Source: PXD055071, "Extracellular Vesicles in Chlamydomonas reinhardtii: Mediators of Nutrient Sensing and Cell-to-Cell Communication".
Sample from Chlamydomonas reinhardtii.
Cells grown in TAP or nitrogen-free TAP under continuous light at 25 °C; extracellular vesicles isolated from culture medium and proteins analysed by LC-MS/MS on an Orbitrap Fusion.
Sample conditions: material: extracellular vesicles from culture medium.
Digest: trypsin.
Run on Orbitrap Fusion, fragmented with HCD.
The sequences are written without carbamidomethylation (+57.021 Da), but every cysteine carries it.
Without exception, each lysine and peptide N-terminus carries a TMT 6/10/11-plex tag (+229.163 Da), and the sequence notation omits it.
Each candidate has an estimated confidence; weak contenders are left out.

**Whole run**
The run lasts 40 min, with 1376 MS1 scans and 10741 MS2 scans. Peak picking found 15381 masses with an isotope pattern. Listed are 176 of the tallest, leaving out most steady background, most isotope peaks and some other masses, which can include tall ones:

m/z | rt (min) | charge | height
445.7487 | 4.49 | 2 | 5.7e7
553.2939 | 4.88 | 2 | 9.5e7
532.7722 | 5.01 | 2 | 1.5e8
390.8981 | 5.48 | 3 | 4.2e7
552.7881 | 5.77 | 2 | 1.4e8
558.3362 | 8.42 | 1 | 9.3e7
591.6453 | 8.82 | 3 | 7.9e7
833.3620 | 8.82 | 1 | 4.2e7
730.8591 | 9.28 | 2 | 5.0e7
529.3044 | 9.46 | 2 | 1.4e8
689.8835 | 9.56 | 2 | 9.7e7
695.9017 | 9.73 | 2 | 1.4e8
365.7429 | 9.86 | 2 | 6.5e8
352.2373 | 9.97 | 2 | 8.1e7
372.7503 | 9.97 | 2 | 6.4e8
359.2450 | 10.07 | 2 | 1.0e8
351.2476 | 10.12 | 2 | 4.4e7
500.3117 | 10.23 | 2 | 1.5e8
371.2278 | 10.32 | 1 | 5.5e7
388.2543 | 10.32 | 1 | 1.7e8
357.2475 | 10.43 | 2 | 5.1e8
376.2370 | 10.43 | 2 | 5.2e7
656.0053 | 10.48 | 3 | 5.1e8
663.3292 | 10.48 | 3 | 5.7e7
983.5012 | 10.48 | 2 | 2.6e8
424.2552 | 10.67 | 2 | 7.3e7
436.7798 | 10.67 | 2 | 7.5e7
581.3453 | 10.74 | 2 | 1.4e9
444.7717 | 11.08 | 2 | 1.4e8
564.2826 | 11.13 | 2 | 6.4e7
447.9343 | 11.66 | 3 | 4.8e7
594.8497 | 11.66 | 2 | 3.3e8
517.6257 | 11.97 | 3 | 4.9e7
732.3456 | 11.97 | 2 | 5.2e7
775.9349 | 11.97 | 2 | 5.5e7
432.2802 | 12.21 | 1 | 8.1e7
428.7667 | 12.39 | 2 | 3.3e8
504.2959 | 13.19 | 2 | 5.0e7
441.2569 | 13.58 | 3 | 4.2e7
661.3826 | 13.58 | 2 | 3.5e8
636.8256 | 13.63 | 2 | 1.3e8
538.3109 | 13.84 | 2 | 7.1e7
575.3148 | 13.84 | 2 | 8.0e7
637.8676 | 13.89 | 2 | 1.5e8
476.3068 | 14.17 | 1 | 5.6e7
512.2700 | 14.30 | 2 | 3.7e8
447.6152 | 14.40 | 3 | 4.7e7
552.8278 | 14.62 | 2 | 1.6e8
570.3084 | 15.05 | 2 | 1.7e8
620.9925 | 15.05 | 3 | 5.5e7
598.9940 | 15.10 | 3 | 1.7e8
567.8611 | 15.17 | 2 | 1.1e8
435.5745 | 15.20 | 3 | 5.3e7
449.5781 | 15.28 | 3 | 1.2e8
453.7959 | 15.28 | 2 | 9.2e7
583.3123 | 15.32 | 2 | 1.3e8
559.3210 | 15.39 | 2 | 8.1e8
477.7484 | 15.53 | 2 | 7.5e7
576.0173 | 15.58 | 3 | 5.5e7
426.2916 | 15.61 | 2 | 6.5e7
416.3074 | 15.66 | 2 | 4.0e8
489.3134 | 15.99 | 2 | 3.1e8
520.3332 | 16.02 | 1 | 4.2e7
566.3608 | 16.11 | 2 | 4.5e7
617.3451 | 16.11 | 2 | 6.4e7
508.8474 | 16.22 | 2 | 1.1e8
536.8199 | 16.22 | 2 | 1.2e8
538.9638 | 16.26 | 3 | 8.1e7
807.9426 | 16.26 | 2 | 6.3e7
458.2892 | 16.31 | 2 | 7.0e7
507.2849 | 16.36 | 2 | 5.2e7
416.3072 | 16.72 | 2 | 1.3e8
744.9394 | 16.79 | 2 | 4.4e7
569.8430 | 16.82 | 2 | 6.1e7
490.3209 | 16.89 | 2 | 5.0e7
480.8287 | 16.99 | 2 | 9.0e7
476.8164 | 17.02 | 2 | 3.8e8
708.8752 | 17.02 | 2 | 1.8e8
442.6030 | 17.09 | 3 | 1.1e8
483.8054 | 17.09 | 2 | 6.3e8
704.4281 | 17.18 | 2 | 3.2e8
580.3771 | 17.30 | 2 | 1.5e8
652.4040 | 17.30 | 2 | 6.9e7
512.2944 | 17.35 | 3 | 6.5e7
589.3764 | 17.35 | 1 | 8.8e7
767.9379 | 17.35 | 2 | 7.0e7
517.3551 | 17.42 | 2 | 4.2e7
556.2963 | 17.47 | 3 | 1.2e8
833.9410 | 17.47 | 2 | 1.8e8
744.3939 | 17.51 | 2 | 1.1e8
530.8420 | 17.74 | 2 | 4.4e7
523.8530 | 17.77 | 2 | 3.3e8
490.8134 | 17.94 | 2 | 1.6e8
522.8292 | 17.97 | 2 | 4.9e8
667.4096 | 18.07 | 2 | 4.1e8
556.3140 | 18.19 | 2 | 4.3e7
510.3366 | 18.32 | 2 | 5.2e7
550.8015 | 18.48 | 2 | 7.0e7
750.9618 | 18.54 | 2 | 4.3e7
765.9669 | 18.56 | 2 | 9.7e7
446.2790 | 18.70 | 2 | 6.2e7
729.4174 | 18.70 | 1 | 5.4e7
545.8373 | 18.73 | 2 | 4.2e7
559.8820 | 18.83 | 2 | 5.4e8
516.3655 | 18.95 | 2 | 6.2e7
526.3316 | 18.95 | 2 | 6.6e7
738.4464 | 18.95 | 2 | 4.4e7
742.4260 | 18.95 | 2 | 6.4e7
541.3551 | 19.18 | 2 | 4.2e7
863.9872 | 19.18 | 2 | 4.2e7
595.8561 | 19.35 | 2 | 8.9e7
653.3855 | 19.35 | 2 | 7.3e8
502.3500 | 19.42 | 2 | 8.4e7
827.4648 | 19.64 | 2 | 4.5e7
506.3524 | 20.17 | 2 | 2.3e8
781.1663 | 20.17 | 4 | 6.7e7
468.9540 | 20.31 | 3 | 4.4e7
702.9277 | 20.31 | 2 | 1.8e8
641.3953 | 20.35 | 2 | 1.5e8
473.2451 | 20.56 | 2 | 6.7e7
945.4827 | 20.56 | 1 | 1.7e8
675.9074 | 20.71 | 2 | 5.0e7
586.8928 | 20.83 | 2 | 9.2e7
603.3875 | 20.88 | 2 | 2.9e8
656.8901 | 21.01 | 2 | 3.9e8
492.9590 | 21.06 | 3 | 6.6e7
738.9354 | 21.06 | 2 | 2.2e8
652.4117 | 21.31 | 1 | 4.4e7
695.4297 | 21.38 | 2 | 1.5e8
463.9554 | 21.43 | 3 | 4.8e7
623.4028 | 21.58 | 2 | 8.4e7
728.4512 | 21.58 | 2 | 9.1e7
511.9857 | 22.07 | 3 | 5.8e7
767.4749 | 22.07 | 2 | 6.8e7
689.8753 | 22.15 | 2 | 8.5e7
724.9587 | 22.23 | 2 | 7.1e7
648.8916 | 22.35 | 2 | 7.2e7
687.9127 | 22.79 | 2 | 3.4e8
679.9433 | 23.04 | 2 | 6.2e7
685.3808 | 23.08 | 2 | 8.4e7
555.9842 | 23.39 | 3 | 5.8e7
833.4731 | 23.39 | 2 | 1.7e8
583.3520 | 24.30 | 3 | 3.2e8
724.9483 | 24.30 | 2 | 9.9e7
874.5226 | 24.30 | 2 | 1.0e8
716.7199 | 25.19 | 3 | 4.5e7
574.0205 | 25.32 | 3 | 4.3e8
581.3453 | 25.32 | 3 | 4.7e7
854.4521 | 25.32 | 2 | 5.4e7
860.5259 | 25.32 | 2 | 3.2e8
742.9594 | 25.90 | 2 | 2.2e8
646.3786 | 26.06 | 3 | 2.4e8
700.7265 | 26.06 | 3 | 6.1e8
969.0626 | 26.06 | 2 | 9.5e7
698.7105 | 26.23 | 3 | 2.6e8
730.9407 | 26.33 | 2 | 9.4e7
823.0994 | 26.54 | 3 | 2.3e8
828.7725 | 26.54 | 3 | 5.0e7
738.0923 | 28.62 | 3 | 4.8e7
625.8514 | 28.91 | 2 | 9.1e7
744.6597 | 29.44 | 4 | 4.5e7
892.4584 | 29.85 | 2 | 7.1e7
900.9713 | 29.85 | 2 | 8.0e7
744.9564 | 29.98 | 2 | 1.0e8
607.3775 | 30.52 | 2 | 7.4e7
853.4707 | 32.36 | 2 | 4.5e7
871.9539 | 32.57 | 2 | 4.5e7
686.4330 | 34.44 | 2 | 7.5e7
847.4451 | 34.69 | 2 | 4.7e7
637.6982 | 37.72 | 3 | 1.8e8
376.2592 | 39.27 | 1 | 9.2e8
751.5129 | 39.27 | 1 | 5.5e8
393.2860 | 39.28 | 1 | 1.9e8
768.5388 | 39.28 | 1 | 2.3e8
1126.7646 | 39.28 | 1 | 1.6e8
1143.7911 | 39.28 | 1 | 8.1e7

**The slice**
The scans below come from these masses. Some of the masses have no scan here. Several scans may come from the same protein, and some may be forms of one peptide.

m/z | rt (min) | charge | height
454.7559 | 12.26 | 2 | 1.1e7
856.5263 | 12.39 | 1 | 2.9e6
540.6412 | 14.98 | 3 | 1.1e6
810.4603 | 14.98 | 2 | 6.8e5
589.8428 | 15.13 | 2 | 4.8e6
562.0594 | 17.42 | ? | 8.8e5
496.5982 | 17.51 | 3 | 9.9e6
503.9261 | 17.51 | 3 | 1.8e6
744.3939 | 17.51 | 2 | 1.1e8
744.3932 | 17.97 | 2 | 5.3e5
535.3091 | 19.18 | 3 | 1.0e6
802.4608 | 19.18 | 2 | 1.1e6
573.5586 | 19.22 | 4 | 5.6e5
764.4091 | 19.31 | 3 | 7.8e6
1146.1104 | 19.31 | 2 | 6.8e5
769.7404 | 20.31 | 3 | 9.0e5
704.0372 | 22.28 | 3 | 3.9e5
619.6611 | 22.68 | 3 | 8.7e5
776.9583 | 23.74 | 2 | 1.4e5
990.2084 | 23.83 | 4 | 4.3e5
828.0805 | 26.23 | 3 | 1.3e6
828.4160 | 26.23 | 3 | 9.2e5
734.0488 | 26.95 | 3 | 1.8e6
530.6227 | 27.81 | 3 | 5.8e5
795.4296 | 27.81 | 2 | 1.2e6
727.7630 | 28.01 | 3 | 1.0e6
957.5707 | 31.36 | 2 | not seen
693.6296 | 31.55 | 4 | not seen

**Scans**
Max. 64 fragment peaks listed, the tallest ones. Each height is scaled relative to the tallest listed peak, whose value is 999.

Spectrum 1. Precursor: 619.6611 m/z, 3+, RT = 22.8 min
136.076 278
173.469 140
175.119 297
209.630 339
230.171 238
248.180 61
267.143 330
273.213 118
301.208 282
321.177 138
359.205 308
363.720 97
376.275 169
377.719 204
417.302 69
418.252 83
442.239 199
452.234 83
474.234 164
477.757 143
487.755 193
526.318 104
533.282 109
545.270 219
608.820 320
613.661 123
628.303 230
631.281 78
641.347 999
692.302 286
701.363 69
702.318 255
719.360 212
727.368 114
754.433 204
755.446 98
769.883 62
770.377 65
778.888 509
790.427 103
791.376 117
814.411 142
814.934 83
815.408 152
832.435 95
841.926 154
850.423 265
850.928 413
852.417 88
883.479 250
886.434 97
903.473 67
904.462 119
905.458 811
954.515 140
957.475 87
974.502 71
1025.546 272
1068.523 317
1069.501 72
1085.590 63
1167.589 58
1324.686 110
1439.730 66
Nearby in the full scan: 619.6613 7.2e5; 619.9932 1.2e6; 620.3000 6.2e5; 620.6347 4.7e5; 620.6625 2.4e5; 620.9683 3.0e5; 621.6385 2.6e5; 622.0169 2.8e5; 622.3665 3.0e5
Peptide: APQDIEAAIADDSRR, probability 99%
Interpreted peaks: 175.119 is y1, 418.252 is y3, 209.630 is y3(2+), 533.282 is y4, 267.143 is y4(2+), 832.435 is y7, 903.473 is y8, 452.234 is y8(2+), 974.502 is y9, 487.755 is y9(2+), 608.820 is y11(2+), 778.888 is y14(2+), 301.208 is b1, 526.318 is b3, 641.347 is b4, 754.433 is b5, 883.479 is b6, 954.515 is b7, 1025.546 is b8, 1324.686 is b11, 1439.730 is b12, 841.926 is b14(2+), 631.281 is y5-NH3, 702.318 is y6-NH3, 814.411 is y7-H2O, 815.408 is y7-NH3, 886.434 is y8-NH3, 957.475 is y9-NH3, 769.883 is y14-H2O(2+), 770.377 is y14-NH3(2+), 273.213 is a1, 613.661 is p-H2O(3+), 230.171 is whole tag

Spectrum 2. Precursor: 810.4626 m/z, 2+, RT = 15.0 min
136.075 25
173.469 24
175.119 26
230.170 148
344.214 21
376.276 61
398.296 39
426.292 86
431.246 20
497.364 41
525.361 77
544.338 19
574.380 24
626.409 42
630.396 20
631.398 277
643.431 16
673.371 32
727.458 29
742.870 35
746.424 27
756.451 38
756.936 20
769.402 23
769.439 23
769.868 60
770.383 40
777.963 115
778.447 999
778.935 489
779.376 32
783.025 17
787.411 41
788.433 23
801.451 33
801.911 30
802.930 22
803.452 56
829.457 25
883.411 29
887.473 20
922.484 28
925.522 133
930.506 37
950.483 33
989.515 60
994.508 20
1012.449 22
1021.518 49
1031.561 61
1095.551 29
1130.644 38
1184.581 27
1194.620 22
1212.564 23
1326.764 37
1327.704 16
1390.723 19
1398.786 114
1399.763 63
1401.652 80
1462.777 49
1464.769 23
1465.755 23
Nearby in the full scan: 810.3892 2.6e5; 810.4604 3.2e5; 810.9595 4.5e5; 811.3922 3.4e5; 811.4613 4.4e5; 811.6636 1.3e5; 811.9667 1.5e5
Peptide: PVVTTM[Oxidation]DGPTK, probability 90%
Interpreted peaks: 376.276 is y1, 574.380 is y3, 631.398 is y4, 746.424 is y5, 994.508 is y7, 1095.551 is y8, 1194.620 is y9, 426.292 is b2, 525.361 is b3, 626.409 is b4, 727.458 is b5, 989.515 is b7, 829.457 is y6-CH4SO, 930.506 is y7-CH4SO, 1031.561 is y8-CH4SO, 925.522 is b7-CH4SO, 398.296 is a2, 497.364 is a3, 801.451 is p-H2O(2+), 230.170 is whole tag

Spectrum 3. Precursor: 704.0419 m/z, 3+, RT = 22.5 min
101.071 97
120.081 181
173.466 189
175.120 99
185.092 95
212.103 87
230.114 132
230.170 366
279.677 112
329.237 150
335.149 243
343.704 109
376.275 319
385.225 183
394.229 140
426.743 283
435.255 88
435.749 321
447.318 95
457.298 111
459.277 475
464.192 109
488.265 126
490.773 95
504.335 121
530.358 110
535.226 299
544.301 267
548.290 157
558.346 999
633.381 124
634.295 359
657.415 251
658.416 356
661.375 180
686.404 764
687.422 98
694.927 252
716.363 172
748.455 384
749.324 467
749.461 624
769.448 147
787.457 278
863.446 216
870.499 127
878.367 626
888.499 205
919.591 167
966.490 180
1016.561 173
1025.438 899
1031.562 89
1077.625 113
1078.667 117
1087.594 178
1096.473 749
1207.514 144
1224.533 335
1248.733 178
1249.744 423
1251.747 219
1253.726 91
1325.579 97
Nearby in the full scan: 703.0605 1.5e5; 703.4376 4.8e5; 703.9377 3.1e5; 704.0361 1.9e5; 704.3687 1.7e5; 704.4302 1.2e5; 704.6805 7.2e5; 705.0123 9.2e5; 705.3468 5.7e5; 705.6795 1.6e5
Peptide: no confident match

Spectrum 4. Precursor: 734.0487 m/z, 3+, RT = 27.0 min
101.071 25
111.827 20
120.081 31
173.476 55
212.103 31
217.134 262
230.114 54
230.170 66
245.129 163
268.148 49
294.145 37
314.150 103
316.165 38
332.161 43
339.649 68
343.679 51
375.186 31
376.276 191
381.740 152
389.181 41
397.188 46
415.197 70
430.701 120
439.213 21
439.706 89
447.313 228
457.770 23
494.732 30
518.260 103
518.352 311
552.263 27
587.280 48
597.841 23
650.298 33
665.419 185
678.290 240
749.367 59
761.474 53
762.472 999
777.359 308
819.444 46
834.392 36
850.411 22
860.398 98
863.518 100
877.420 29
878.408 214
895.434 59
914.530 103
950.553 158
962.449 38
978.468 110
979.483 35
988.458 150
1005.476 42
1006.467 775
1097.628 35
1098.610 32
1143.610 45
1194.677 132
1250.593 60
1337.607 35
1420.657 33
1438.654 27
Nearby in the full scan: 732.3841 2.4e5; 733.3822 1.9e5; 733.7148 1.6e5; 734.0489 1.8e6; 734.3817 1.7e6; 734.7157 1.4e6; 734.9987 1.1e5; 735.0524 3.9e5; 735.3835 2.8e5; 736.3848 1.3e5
Peptide: CQCVTQPFSTPFAAK, probability 99%
Interpreted peaks: 376.276 is y1, 447.313 is y2, 518.352 is y3, 665.419 is y4, 762.472 is y5, 381.740 is y5(2+), 863.518 is y6, 950.553 is y7, 1097.628 is y8, 1194.677 is y9, 597.841 is y9(2+), 518.260 is b2, 678.290 is b3, 777.359 is b4, 878.408 is b5, 1006.467 is b6, 1250.593 is b8, 860.398 is b5-H2O, 988.458 is b6-H2O, 1420.657 is b10-H2O, 650.298 is a3, 749.367 is a4, 850.411 is a5, 978.468 is a6, 212.103 is internal TQ-H2O, 217.134 is internal PF-CO, 230.114 is internal TQ, 245.129 is internal PF, 314.150 is internal PFS-H2O, 316.165 is internal PFA, 332.161 is internal PFS, 101.071 is imm Q, 120.081 is imm F, 230.170 is whole tag

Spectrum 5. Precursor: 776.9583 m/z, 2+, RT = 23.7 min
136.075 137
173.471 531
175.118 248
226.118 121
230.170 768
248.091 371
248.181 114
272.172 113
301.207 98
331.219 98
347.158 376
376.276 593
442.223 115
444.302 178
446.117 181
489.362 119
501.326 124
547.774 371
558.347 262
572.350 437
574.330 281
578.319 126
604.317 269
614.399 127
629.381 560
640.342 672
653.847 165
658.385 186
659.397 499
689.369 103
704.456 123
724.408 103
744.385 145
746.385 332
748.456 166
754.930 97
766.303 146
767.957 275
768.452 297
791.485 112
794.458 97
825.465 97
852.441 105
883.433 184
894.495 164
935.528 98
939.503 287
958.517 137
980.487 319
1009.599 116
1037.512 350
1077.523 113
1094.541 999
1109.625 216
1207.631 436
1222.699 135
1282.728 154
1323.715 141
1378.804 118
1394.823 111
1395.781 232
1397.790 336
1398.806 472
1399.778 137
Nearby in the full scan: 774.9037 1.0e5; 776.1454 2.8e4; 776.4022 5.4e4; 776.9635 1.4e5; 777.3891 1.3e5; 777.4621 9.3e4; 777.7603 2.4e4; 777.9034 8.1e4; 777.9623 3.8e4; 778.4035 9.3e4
Peptide: TLGINTFNSK, probability 99%
Interpreted peaks: 376.276 is y1, 724.408 is y4, 825.465 is y5, 939.503 is y6, 1109.625 is y8, 1222.699 is y9, 331.219 is b1, 444.302 is b2, 501.326 is b3, 614.399 is b4, 767.957 is p-H2O(2+), 768.452 is p-NH3(2+), 230.170 is whole tag

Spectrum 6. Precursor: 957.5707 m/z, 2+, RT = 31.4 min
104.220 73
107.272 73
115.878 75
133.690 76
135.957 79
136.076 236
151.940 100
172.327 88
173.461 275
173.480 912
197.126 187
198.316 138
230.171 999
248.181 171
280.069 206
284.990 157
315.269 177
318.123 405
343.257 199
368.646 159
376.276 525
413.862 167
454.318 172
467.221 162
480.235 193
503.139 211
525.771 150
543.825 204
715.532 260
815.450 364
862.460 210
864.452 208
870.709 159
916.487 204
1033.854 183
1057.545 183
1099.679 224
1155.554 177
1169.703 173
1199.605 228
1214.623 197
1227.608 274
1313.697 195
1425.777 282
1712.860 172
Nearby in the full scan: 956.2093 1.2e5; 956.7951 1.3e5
Peptide: IQQTDTPADLLLK, probability 75% or other, probability 25%
Interpreted peaks: 376.276 is y1, 715.532 is y4, 1099.679 is y8, 343.257 is b1, 815.450 is b5, 916.487 is b6, 1199.605 is b9, 1425.777 is b11, 230.171 is whole tag

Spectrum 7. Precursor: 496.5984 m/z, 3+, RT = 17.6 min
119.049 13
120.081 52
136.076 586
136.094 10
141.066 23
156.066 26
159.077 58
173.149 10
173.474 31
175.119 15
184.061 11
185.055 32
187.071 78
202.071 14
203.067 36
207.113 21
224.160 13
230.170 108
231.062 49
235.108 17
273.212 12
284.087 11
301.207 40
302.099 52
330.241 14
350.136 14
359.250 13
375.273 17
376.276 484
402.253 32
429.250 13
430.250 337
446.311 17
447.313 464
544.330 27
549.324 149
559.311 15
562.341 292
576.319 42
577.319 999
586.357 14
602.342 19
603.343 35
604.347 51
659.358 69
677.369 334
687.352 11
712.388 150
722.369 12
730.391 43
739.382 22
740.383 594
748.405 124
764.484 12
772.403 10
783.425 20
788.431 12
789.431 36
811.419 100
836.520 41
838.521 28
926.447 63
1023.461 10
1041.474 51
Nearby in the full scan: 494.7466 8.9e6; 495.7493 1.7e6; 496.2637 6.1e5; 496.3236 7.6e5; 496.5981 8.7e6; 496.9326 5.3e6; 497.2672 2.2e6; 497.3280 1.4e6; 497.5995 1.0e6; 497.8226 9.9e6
Peptide: AEFYADDAK, probability 99%
Interpreted peaks: 376.276 is y1, 447.313 is y2, 224.160 is y2(2+), 562.341 is y3, 677.369 is y4, 748.405 is y5, 301.207 is b1, 430.250 is b2, 577.319 is b3, 740.383 is b4, 811.419 is b5, 926.447 is b6, 1041.474 is b7, 359.250 is y1-NH3, 544.330 is y3-H2O, 659.358 is y4-H2O, 730.391 is y5-H2O, 559.311 is b3-H2O, 722.369 is b4-H2O, 1023.461 is b7-H2O, 273.212 is a1, 402.253 is a2, 549.324 is a3, 712.388 is a4, 783.425 is a5, 159.077 is internal AD-CO, 187.071 is internal AD, 203.067 is internal DD-CO, 207.113 is internal YA-CO, 231.062 is internal DD, 235.108 is internal YA, 302.099 is internal ADD, 350.136 is internal YAD, 120.081 is imm F, 136.076 is imm Y, 230.170 is whole tag

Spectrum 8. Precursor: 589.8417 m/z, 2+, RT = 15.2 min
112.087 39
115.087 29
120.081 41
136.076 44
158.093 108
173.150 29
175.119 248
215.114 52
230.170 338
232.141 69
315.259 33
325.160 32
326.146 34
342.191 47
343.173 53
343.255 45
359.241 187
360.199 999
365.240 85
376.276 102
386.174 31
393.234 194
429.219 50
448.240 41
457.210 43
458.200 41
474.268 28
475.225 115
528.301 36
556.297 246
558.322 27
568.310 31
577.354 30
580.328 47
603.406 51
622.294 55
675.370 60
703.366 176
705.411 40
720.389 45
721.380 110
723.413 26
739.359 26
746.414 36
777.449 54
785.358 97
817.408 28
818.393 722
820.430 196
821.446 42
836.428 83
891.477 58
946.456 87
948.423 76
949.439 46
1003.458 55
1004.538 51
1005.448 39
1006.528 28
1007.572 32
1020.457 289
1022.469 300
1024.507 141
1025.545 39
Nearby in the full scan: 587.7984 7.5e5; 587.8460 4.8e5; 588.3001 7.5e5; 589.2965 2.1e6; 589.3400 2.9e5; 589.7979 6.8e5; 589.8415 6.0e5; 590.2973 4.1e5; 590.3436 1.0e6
Peptide: IYAQN[Deamidated]AIR, probability 99%
Interpreted peaks: 175.119 is y1, 359.241 is y3, 474.268 is y4, 836.428 is y7, 343.255 is b1, 577.354 is b3, 705.411 is b4, 891.477 is b6, 158.093 is y1-NH3, 315.259 is a1, 112.087 is imm R-NH3, 136.076 is imm Y, 230.170 is whole tag

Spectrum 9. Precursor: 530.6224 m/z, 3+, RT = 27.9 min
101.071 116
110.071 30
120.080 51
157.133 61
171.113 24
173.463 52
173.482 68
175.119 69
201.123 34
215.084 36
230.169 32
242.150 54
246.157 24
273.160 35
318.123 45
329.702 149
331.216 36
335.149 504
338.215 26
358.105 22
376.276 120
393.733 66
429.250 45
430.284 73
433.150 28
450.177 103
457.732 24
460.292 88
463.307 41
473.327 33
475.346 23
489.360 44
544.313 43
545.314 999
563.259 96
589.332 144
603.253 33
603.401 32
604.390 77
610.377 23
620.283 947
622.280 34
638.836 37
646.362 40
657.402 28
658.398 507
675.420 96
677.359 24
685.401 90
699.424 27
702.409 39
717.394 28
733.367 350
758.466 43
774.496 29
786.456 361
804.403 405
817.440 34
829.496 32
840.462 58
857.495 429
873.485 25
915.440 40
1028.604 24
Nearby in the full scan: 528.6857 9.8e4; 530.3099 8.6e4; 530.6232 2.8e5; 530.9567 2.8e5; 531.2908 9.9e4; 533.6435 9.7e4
Peptide: TVDLQALGLDCR, probability 99%
Interpreted peaks: 175.119 is y1, 335.149 is y2, 450.177 is y3, 563.259 is y4, 620.283 is y5, 733.367 is y6, 804.403 is y7, 331.216 is b1, 430.284 is b2, 545.314 is b3, 658.398 is b4, 786.456 is b5, 857.495 is b6, 318.123 is y2-NH3, 433.150 is y3-NH3, 603.253 is y5-NH3, 915.440 is y8-NH3, 457.732 is y8-H2O(2+), 840.462 is b6-NH3, 758.466 is a5, 829.496 is a6, 171.113 is internal LG, 242.150 is internal LQ, 101.071 is imm Q, 230.169 is whole tag

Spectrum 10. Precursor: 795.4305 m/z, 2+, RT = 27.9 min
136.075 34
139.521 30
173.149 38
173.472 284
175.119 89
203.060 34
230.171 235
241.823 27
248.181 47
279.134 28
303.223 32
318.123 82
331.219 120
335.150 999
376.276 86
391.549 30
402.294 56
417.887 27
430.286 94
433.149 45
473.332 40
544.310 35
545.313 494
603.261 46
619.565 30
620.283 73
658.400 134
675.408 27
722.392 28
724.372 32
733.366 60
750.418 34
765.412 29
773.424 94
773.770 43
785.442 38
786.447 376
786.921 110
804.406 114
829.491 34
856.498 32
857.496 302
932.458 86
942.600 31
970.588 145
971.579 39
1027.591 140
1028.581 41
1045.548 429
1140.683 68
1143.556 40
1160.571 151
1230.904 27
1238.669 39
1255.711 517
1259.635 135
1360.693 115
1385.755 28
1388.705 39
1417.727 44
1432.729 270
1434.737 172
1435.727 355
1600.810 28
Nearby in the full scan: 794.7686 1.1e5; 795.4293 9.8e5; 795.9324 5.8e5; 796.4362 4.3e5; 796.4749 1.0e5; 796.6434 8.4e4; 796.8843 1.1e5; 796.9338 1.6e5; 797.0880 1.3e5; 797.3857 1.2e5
The same neutral mass as scan 9, at another charge and at about the same time. Recurring here: scan 9's b4, b5, b6, y1, y2, y5, y6 and y7.
Peptide: TVDLQALGLDCR, probability 99%
Interpreted peaks: 175.119 is y1, 335.150 is y2, 620.283 is y5, 733.366 is y6, 804.406 is y7, 932.458 is y8, 1045.548 is y9, 1160.571 is y10, 1259.635 is y11, 331.219 is b1, 430.286 is b2, 545.313 is b3, 658.400 is b4, 786.447 is b5, 857.496 is b6, 970.588 is b7, 1027.591 is b8, 1140.683 is b9, 1255.711 is b10, 318.123 is y2-NH3, 433.149 is y3-NH3, 603.261 is y5-NH3, 1143.556 is y10-NH3, 1238.669 is b10-NH3, 303.223 is a1, 402.294 is a2, 786.921 is p-NH3(2+), 230.171 is whole tag

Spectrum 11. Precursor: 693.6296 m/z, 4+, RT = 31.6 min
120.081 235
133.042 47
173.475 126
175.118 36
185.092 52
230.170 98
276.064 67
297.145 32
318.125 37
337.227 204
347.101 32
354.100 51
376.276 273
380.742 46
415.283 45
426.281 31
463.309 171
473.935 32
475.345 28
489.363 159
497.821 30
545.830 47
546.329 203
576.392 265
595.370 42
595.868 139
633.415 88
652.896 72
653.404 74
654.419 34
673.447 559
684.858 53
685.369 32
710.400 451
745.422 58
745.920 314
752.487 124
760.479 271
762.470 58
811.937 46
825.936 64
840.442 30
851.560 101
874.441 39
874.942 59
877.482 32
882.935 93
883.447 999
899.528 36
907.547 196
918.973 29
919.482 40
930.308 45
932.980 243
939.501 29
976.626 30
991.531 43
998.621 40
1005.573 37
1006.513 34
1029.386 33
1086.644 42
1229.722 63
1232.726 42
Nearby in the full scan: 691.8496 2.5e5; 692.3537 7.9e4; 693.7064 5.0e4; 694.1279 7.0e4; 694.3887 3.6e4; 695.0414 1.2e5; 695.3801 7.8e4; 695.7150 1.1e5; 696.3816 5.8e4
Peptide: KIEFN[Deamidated]VNDACDVFSPSLK, probability 80% or KIEFNVN[Deamidated]DACDVFSPSLK, probability 15%
Interpreted peaks, taking the likeliest candidate: 376.276 is y1, 489.363 is y2, 576.392 is y3, 673.447 is y4, 337.227 is y4(2+), 760.479 is y5, 380.742 is y5(2+), 907.547 is y6, 415.283 is b3(2+), 976.626 is b4, 546.329 is b5(2+), 595.868 is b6(2+), 710.400 is b8(2+), 745.920 is b9(2+), 825.936 is b10(2+), 883.447 is b11(2+), 932.980 is b12(2+), 1006.513 is b13(2+), 874.441 is b11-H2O(2+), 874.942 is b11-NH3(2+), 185.092 is internal SP, 276.064 is internal CD, 347.101 is internal DAC, 120.081 is imm F, 133.042 is imm C(cam), 230.170 is whole tag

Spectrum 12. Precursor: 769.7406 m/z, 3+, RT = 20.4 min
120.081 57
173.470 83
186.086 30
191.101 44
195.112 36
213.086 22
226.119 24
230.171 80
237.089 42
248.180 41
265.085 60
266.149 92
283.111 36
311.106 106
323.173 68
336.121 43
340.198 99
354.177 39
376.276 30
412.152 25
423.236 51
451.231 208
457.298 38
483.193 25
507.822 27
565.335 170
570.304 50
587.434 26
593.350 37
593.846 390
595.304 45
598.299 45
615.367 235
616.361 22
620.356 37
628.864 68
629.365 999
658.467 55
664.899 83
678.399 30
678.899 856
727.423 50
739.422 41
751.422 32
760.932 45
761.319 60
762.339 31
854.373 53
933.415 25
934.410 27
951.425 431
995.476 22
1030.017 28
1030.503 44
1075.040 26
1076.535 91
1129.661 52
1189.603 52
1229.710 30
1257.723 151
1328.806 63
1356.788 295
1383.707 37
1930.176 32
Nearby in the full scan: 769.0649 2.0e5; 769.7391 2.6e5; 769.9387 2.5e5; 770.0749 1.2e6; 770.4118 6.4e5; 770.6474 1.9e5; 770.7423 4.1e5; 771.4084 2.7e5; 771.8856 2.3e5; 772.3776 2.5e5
Peptide: KAPSATDGAVPPAGQFM[Dioxidation]TA, probability 90%
Interpreted peaks: 191.101 is y2, 854.373 is y8, 951.425 is y9, 587.434 is b1, 658.467 is b2, 457.298 is b5(2+), 507.822 is b6(2+), 1129.661 is b7, 565.335 is b7(2+), 593.846 is b8(2+), 1257.723 is b9, 629.365 is b9(2+), 1356.788 is b10, 678.899 is b10(2+), 727.423 is b11(2+), 336.121 is y3-H2O, 483.193 is y4-H2O, 933.415 is y9-H2O, 620.356 is b9-H2O(2+), 186.086 is internal GQ, 195.112 is internal PP, 226.119 is internal PAG, 237.089 is internal M[Dioxidation]T-CO, 265.085 is internal M[Dioxidation]T, 266.149 is internal PPA, 283.111 is internal FM[Dioxidation]-CO, 311.106 is internal FM[Dioxidation], 323.173 is internal PPAG, 354.177 is internal PAGQ, 412.152 is internal FM[Dioxidation]T, 451.231 is internal PPAGQ, 598.299 is internal PPAGQF, 120.081 is imm F, 230.171 is whole tag

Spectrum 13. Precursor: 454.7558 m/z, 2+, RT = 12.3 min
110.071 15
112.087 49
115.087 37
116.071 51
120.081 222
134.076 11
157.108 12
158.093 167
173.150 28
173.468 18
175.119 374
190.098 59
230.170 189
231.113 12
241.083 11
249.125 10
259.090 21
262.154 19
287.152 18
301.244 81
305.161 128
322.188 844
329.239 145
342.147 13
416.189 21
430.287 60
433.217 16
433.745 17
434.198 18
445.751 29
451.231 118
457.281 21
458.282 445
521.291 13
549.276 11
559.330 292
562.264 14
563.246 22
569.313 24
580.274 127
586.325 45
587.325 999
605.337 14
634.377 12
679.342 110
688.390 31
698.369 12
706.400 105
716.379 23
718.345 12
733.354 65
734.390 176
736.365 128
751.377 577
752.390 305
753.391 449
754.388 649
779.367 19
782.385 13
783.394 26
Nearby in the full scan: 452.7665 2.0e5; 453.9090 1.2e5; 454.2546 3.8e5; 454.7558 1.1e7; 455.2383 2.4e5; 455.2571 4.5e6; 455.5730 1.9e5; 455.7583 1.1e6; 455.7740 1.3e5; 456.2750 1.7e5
Peptide: none found

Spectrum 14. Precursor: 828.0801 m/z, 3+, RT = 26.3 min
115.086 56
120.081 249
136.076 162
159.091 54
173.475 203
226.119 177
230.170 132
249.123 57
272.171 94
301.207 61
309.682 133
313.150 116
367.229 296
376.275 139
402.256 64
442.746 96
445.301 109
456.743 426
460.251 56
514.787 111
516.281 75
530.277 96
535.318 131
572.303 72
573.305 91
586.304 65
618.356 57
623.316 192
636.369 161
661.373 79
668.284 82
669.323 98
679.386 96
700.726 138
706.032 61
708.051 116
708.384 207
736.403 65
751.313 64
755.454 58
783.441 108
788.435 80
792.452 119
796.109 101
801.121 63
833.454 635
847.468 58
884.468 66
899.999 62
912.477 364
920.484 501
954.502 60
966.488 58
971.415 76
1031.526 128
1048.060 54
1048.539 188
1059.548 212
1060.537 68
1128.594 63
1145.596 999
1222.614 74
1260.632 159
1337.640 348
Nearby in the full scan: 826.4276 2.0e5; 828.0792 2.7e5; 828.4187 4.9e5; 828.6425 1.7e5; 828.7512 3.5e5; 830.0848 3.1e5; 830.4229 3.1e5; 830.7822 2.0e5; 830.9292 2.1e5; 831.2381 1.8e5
Peptide: HPATFEFYDPQSPIYTSPR, probability 99%
Interpreted peaks: 272.171 is y2, 460.251 is y4, 623.316 is y5, 736.403 is y6, 833.454 is y7, 920.484 is y8, 1048.539 is y9, 1145.596 is y10, 573.305 is y10(2+), 1260.632 is y11, 367.229 is b1, 535.318 is b3, 636.369 is b4, 783.441 is b5, 912.477 is b6, 456.743 is b6(2+), 1059.548 is b7, 530.277 is b7(2+), 1222.614 is b8, 1337.640 is b9, 669.323 is b9(2+), 1031.526 is y9-NH3, 618.356 is b4-H2O, 309.682 is b4-H2O(2+), 226.119 is internal PQ, 249.123 is internal TF, 313.150 is internal PQS, 120.081 is imm F, 136.076 is imm Y, 230.170 is whole tag

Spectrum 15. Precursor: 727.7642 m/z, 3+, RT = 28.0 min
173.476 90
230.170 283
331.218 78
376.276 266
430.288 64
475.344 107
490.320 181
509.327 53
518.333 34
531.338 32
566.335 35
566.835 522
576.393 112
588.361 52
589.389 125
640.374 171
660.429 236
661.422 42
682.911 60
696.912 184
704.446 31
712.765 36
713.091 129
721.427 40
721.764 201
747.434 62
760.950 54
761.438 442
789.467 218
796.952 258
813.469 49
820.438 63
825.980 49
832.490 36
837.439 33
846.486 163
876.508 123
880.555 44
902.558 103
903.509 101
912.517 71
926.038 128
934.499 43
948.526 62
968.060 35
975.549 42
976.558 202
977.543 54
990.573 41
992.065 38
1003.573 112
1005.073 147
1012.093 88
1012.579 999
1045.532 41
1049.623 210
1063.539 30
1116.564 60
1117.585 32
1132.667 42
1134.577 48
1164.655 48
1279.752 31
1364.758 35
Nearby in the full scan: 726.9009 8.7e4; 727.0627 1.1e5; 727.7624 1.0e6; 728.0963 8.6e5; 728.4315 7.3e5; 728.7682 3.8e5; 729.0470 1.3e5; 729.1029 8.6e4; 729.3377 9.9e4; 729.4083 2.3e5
Peptide: TVTEKDFLEAVNK, probability 99%
Interpreted peaks: 376.276 is y1, 490.320 is y2, 589.389 is y3, 660.429 is y4, 789.467 is y5, 902.558 is y6, 1049.623 is y7, 1164.655 is y8, 825.980 is y10(2+), 876.508 is y11(2+), 926.038 is y12(2+), 331.218 is b1, 430.288 is b2, 531.338 is b3, 509.327 is b5(2+), 1132.667 is b6, 566.835 is b6(2+), 1279.752 is b7, 640.374 is b7(2+), 696.912 is b8(2+), 761.438 is b9(2+), 796.952 is b10(2+), 846.486 is b11(2+), 903.509 is b12(2+), 721.764 is p-H2O(3+), 588.361 is internal TEK, 230.170 is whole tag

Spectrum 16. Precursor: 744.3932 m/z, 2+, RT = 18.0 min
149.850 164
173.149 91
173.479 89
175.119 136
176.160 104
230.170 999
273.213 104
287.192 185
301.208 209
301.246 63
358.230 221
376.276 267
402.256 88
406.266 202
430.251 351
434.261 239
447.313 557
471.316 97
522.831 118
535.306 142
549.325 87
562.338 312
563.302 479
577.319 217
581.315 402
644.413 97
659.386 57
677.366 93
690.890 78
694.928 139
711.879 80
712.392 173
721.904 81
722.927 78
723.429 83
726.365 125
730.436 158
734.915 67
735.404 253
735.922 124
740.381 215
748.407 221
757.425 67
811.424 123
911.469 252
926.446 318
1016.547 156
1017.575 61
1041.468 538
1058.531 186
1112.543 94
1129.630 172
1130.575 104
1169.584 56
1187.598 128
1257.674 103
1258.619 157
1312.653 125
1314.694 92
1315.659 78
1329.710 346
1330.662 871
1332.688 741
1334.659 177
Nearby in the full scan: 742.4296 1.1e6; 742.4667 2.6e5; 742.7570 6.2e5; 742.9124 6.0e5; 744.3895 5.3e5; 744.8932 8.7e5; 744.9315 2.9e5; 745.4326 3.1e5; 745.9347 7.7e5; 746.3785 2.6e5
Same neutral mass as scan 7, at another charge and at about the same time. Shared peaks include scan 7's b5, b6, b7, y1, y2, y3, y4 and y5.
Peptide: AEFYADDAK, probability 99%
Interpreted peaks: 376.276 is y1, 447.313 is y2, 562.338 is y3, 677.366 is y4, 748.407 is y5, 911.469 is y6, 1058.531 is y7, 301.208 is b1, 430.251 is b2, 577.319 is b3, 740.381 is b4, 811.424 is b5, 926.446 is b6, 1041.468 is b7, 273.213 is a1, 402.256 is a2, 549.325 is a3, 712.392 is a4, 230.170 is whole tag

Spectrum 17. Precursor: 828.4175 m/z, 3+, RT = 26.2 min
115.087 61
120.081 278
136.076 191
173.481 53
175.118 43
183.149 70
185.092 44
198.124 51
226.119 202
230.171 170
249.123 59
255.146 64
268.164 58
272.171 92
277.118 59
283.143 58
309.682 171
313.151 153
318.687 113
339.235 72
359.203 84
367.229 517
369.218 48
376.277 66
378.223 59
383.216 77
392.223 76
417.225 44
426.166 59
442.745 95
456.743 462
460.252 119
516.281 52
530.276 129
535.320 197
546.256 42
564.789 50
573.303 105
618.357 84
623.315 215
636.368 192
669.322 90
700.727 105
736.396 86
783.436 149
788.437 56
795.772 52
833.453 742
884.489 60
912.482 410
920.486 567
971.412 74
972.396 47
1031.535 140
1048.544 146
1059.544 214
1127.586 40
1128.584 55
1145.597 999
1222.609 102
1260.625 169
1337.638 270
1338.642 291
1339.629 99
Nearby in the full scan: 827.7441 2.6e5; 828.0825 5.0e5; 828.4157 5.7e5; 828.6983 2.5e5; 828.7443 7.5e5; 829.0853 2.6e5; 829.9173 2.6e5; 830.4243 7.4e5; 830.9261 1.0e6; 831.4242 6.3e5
Peptide: HPATFEFYDPQSPIYTSPR via the M+1 peak, probability 99%
Interpreted peaks: 175.118 is y1, 272.171 is y2, 359.203 is y3, 460.252 is y4, 623.315 is y5, 736.396 is y6, 833.453 is y7, 417.225 is y7(2+), 920.486 is y8, 1048.544 is y9, 1145.597 is y10, 573.303 is y10(2+), 1260.625 is y11, 367.229 is b1, 535.320 is b3, 268.164 is b3(2+), 636.368 is b4, 318.687 is b4(2+), 783.436 is b5, 392.223 is b5(2+), 912.482 is b6, 456.743 is b6(2+), 1059.544 is b7, 530.276 is b7(2+), 1222.609 is b8, 1337.638 is b9, 669.322 is b9(2+), 255.146 is y2-NH3, 1127.586 is y10-H2O, 564.789 is y10-NH3(2+), 618.357 is b4-H2O, 309.682 is b4-H2O(2+), 383.216 is b5-H2O(2+), 339.235 is a1, 884.489 is a6, 185.092 is internal SP, 198.124 is internal PQ-CO, 226.119 is internal PQ, 249.123 is internal TF, 277.118 is internal FE, 313.151 is internal PQS, 426.166 is internal FYD, 546.256 is internal PATFE, 120.081 is imm F, 136.076 is imm Y, 230.171 is whole tag, 1128.584 is y10-H2O iso1, 1338.642 is b9 iso1

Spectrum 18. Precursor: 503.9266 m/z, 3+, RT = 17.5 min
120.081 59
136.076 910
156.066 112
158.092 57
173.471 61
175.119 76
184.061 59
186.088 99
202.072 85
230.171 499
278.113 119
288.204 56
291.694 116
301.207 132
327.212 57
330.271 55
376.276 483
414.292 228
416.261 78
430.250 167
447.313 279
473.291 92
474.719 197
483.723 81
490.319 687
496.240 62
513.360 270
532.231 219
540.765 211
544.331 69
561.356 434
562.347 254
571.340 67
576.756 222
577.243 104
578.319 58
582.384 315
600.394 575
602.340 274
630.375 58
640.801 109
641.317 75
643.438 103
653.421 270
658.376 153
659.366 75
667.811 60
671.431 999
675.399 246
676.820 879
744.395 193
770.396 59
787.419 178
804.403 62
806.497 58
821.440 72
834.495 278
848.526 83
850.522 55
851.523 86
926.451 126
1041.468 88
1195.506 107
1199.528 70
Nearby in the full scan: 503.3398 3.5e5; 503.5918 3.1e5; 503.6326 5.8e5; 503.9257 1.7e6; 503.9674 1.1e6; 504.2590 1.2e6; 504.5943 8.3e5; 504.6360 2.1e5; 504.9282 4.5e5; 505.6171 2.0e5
Compared with scan 7, this peptide measures about 21.98 Da heavier. Shared peaks include that scan's b1, b2, y1 and y2.
Peptide: AEFYADDAK, carrying a sodium ion in place of a proton (+21.982 Da) at an undetermined site, probability 75% or other, probability 25%
Interpreted peaks: 376.276 is y1, 447.313 is y2, 540.765 is y7(2+), 301.207 is b1, 430.250 is b2, 544.331 is y3-H2O, 120.081 is imm F, 136.076 is imm Y, 230.171 is whole tag

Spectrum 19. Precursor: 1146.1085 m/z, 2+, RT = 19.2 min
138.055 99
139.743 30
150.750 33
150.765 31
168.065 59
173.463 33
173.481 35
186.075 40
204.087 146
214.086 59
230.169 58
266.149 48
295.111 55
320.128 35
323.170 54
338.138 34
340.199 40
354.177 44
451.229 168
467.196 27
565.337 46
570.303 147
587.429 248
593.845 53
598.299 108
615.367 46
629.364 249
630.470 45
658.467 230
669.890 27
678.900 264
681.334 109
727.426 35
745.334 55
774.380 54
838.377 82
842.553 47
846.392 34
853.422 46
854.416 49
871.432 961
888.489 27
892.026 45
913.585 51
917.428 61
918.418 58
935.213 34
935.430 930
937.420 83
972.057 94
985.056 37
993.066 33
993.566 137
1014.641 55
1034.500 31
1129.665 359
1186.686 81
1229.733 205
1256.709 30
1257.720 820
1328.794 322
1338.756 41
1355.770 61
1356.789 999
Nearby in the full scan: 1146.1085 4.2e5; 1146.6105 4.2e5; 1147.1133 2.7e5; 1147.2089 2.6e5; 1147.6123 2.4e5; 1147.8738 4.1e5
Compared with scan 12, this peptide measures about 16.00 Da lighter. Shared peaks include scan 12's b1, b2, b7, b9, b9(2+), b10, b10(2+) and b11(2+). Shifted by that mass: scan 12's y8 to 838.377, y9 to 935.430.
Peptide: KAPSATDGAVPPAGQFM[Oxidation]TA, probability 99%
Interpreted peaks: 338.138 is y3, 838.377 is y8, 935.430 is y9, 1034.500 is y10, 587.429 is b1, 658.467 is b2, 842.553 is b4, 913.585 is b5, 1014.641 is b6, 1129.665 is b7, 1186.686 is b8, 1257.720 is b9, 629.364 is b9(2+), 1356.789 is b10, 678.900 is b10(2+), 727.426 is b11(2+), 320.128 is y3-H2O, 467.196 is y4-H2O, 774.380 is y8-CH4SO, 871.432 is y9-CH4SO, 917.428 is y9-H2O, 669.890 is b10-H2O(2+), 630.470 is a2, 1229.733 is a9, 1328.794 is a10, 266.149 is internal PPA, 295.111 is internal FM[Oxidation], 323.170 is internal PPAG, 354.177 is internal PAGQ, 451.229 is internal PPAGQ, 598.299 is internal PPAGQF, 230.169 is whole tag

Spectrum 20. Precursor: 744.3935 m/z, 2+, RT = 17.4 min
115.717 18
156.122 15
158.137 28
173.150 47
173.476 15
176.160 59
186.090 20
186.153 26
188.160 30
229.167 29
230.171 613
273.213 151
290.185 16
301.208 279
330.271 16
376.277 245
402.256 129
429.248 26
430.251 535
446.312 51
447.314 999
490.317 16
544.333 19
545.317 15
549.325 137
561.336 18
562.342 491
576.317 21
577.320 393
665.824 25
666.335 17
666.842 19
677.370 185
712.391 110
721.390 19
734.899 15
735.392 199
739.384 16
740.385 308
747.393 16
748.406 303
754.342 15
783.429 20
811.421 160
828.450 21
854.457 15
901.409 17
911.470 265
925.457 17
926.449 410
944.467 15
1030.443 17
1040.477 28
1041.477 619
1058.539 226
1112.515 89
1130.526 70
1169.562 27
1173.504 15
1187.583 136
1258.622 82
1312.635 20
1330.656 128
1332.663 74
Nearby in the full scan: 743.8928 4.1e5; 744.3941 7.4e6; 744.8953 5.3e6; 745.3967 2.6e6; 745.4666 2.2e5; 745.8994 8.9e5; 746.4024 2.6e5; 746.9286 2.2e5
The same precursor as scan 16. Shared peaks include scan 16's b7, y1, y2, y3, y4, y5, y6 and y7.
Peptide: AEFYADDAK, probability 99%
Interpreted peaks: 376.277 is y1, 447.314 is y2, 562.342 is y3, 677.370 is y4, 748.406 is y5, 911.470 is y6, 1058.539 is y7, 1187.583 is y8, 301.208 is b1, 430.251 is b2, 577.320 is b3, 740.385 is b4, 811.421 is b5, 926.449 is b6, 1041.477 is b7, 1112.515 is b8, 544.333 is y3-H2O, 545.317 is y3-NH3, 1169.562 is y8-H2O, 273.213 is a1, 402.256 is a2, 549.325 is a3, 712.391 is a4, 783.429 is a5, 735.392 is p-H2O(2+), 230.171 is whole tag

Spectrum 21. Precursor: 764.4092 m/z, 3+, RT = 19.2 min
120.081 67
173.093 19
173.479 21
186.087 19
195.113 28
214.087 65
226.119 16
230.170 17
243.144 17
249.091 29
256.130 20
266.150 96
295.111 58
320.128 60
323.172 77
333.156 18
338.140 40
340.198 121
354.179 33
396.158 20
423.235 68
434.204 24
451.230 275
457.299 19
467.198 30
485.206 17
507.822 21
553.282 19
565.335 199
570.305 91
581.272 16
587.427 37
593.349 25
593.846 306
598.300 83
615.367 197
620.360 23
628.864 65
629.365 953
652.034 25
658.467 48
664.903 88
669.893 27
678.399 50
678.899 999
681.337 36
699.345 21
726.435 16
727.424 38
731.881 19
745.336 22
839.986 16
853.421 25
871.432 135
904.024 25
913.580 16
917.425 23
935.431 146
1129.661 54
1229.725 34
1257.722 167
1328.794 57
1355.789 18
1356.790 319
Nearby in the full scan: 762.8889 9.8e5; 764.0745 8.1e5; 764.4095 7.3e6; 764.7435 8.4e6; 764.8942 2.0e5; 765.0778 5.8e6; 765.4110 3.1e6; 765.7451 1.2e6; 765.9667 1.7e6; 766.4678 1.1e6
The same neutral mass as scan 19, in a different charge state and at about the same time. The peaks in common include that scan's b7, b9, b9(2+), b10, b10(2+), b11(2+), y3 and y9.
Peptide: KAPSATDGAVPPAGQFM[Oxidation]TA, probability 99%
Interpreted peaks: 338.140 is y3, 485.206 is y4, 935.431 is y9, 587.427 is b1, 658.467 is b2, 913.580 is b5, 457.299 is b5(2+), 507.822 is b6(2+), 1129.661 is b7, 565.335 is b7(2+), 593.846 is b8(2+), 1257.722 is b9, 629.365 is b9(2+), 1356.790 is b10, 678.899 is b10(2+), 727.424 is b11(2+), 839.986 is b14(2+), 173.093 is y2-H2O, 320.128 is y3-H2O, 467.198 is y4-H2O, 871.432 is y9-CH4SO, 917.425 is y9-H2O, 620.360 is b9-H2O(2+), 669.893 is b10-H2O(2+), 1229.725 is a9, 1328.794 is a10, 186.087 is internal GQ, 195.113 is internal PP, 226.119 is internal PAG, 249.091 is internal M[Oxidation]T, 256.130 is internal APS, 266.150 is internal PPA, 295.111 is internal FM[Oxidation], 323.172 is internal PPAG, 333.156 is internal GQF, 354.179 is internal PAGQ, 396.158 is internal FM[Oxidation]T, 451.230 is internal PPAGQ, 598.300 is internal PPAGQF, 120.081 is imm F, 230.170 is whole tag

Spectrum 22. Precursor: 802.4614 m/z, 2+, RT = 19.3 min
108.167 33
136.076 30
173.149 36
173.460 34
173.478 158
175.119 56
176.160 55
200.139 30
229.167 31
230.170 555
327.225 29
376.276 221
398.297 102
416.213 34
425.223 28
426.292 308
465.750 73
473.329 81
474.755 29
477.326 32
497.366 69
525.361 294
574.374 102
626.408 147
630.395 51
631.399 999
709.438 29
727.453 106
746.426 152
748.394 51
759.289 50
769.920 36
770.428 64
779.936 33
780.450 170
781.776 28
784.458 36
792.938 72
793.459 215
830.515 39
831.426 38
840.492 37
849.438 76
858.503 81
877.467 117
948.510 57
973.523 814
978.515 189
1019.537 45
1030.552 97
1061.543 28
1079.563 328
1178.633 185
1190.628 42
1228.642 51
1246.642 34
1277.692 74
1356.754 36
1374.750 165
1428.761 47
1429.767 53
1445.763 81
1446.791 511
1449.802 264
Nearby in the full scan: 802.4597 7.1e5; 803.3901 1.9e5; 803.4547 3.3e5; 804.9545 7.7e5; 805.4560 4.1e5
Relative to scan 2, the neutral mass is about 16.00 Da lighter. The peaks in common include that scan's b2, b3, b4, b5, y1, y3, y4 and y5. Moved by the same mass: scan 2's b7 to 973.523, y7 to 978.515, y8 to 1079.563, y9 to 1178.633.
Peptide: PVVTTMDGPTK, probability 99%
Interpreted peaks: 376.276 is y1, 477.326 is y2, 574.374 is y3, 631.399 is y4, 746.426 is y5, 877.467 is y6, 978.515 is y7, 1079.563 is y8, 1178.633 is y9, 1277.692 is y10, 327.225 is b1, 426.292 is b2, 525.361 is b3, 626.408 is b4, 727.453 is b5, 858.503 is b6, 973.523 is b7, 1030.552 is b8, 1228.642 is b10, 1061.543 is y8-H2O, 709.438 is b5-H2O, 840.492 is b6-H2O, 398.297 is a2, 497.366 is a3, 793.459 is p-H2O(2+), 230.170 is whole tag

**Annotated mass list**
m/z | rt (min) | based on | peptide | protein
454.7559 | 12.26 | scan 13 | unassigned | -
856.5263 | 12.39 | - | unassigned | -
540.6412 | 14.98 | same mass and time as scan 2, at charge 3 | PVVTTM[Oxidation]DGPTK | Pherophorin-C1 protein (Q3HTK6)
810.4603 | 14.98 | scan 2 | PVVTTM[Oxidation]DGPTK | Pherophorin-C1 protein (Q3HTK6)
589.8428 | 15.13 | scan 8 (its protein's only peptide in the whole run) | IYAQN[Deamidated]AIR | Uncharacterized protein (A8IRR6) (rests on one peptide)
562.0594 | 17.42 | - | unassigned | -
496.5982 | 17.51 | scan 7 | AEFYADDAK | Pherophorin-C1 protein (Q3HTK6)
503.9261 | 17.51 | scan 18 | AEFYADDAK plus a sodium ion in place of a proton (+21.982 Da), site not determined (uncertain) | Pherophorin-C1 protein (Q3HTK6), if the peptide is right
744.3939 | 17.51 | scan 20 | AEFYADDAK | Pherophorin-C1 protein (Q3HTK6)
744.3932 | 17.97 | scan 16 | AEFYADDAK | Pherophorin-C1 protein (Q3HTK6)
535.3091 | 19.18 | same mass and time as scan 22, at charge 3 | PVVTTMDGPTK | Pherophorin-C1 protein (Q3HTK6)
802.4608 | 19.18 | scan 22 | PVVTTMDGPTK | Pherophorin-C1 protein (Q3HTK6)
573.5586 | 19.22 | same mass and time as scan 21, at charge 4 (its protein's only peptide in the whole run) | KAPSATDGAVPPAGQFM[Oxidation]TA | Uncharacterized protein (A8IL55) (rests on one peptide)
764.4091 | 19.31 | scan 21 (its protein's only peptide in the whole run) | KAPSATDGAVPPAGQFM[Oxidation]TA | Uncharacterized protein (A8IL55) (rests on one peptide)
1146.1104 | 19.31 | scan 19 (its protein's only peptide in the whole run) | KAPSATDGAVPPAGQFM[Oxidation]TA | Uncharacterized protein (A8IL55) (rests on one peptide)
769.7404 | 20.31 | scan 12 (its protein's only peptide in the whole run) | KAPSATDGAVPPAGQFM[Dioxidation]TA | Uncharacterized protein (A8IL55) (rests on one peptide)
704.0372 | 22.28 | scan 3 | unassigned | -
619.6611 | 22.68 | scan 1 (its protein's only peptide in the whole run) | APQDIEAAIADDSRR | Phosphatidic acid phosphatase type 2/haloperoxidase domain-containing protein (A0A2K3DRZ1) (rests on one peptide)
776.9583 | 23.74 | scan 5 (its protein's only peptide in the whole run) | TLGINTFNSK | Uncharacterized protein (A0A2K3DQB9) (rests on one peptide)
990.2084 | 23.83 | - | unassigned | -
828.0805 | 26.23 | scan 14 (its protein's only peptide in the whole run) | HPATFEFYDPQSPIYTSPR | Glucose-1-phosphate adenylyltransferase (A0A2K3CZF3) (rests on one peptide)
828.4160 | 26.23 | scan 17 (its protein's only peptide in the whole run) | HPATFEFYDPQSPIYTSPR via the M+1 peak | Glucose-1-phosphate adenylyltransferase (A0A2K3CZF3) (rests on one peptide)
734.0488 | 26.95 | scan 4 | CQCVTQPFSTPFAAK | Pherophorin-C1 protein (Q3HTK6)
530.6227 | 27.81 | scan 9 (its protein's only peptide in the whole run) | TVDLQALGLDCR | Glycoside-hydrolase family GH114 TIM-barrel domain-containing protein (A0A2K3DRG0) (rests on one peptide)
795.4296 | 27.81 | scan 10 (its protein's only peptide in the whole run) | TVDLQALGLDCR | Glycoside-hydrolase family GH114 TIM-barrel domain-containing protein (A0A2K3DRG0) (rests on one peptide)
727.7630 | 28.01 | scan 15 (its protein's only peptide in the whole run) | TVTEKDFLEAVNK | AAA+ ATPase domain-containing protein (A8IV67) (rests on one peptide)
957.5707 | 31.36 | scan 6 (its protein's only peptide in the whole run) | IQQTDTPADLLLK (uncertain) | Phosphodiesterase (A0A2K3DZP3), if the peptide is right (rests on one peptide)
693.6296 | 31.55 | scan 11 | KIEFN[Deamidated]VNDACDVFSPSLK (site uncertain) | Pherophorin-C1 protein (Q3HTK6)

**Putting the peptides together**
- Scans 2, 4, 7, 11, 16, 20 and 22: 4 peptides of Pherophorin-C1 protein (Q3HTK6). These scans cover residues 77-94, 586-611 and 641-649 of its 738 residues. Scan 18 may belong here too.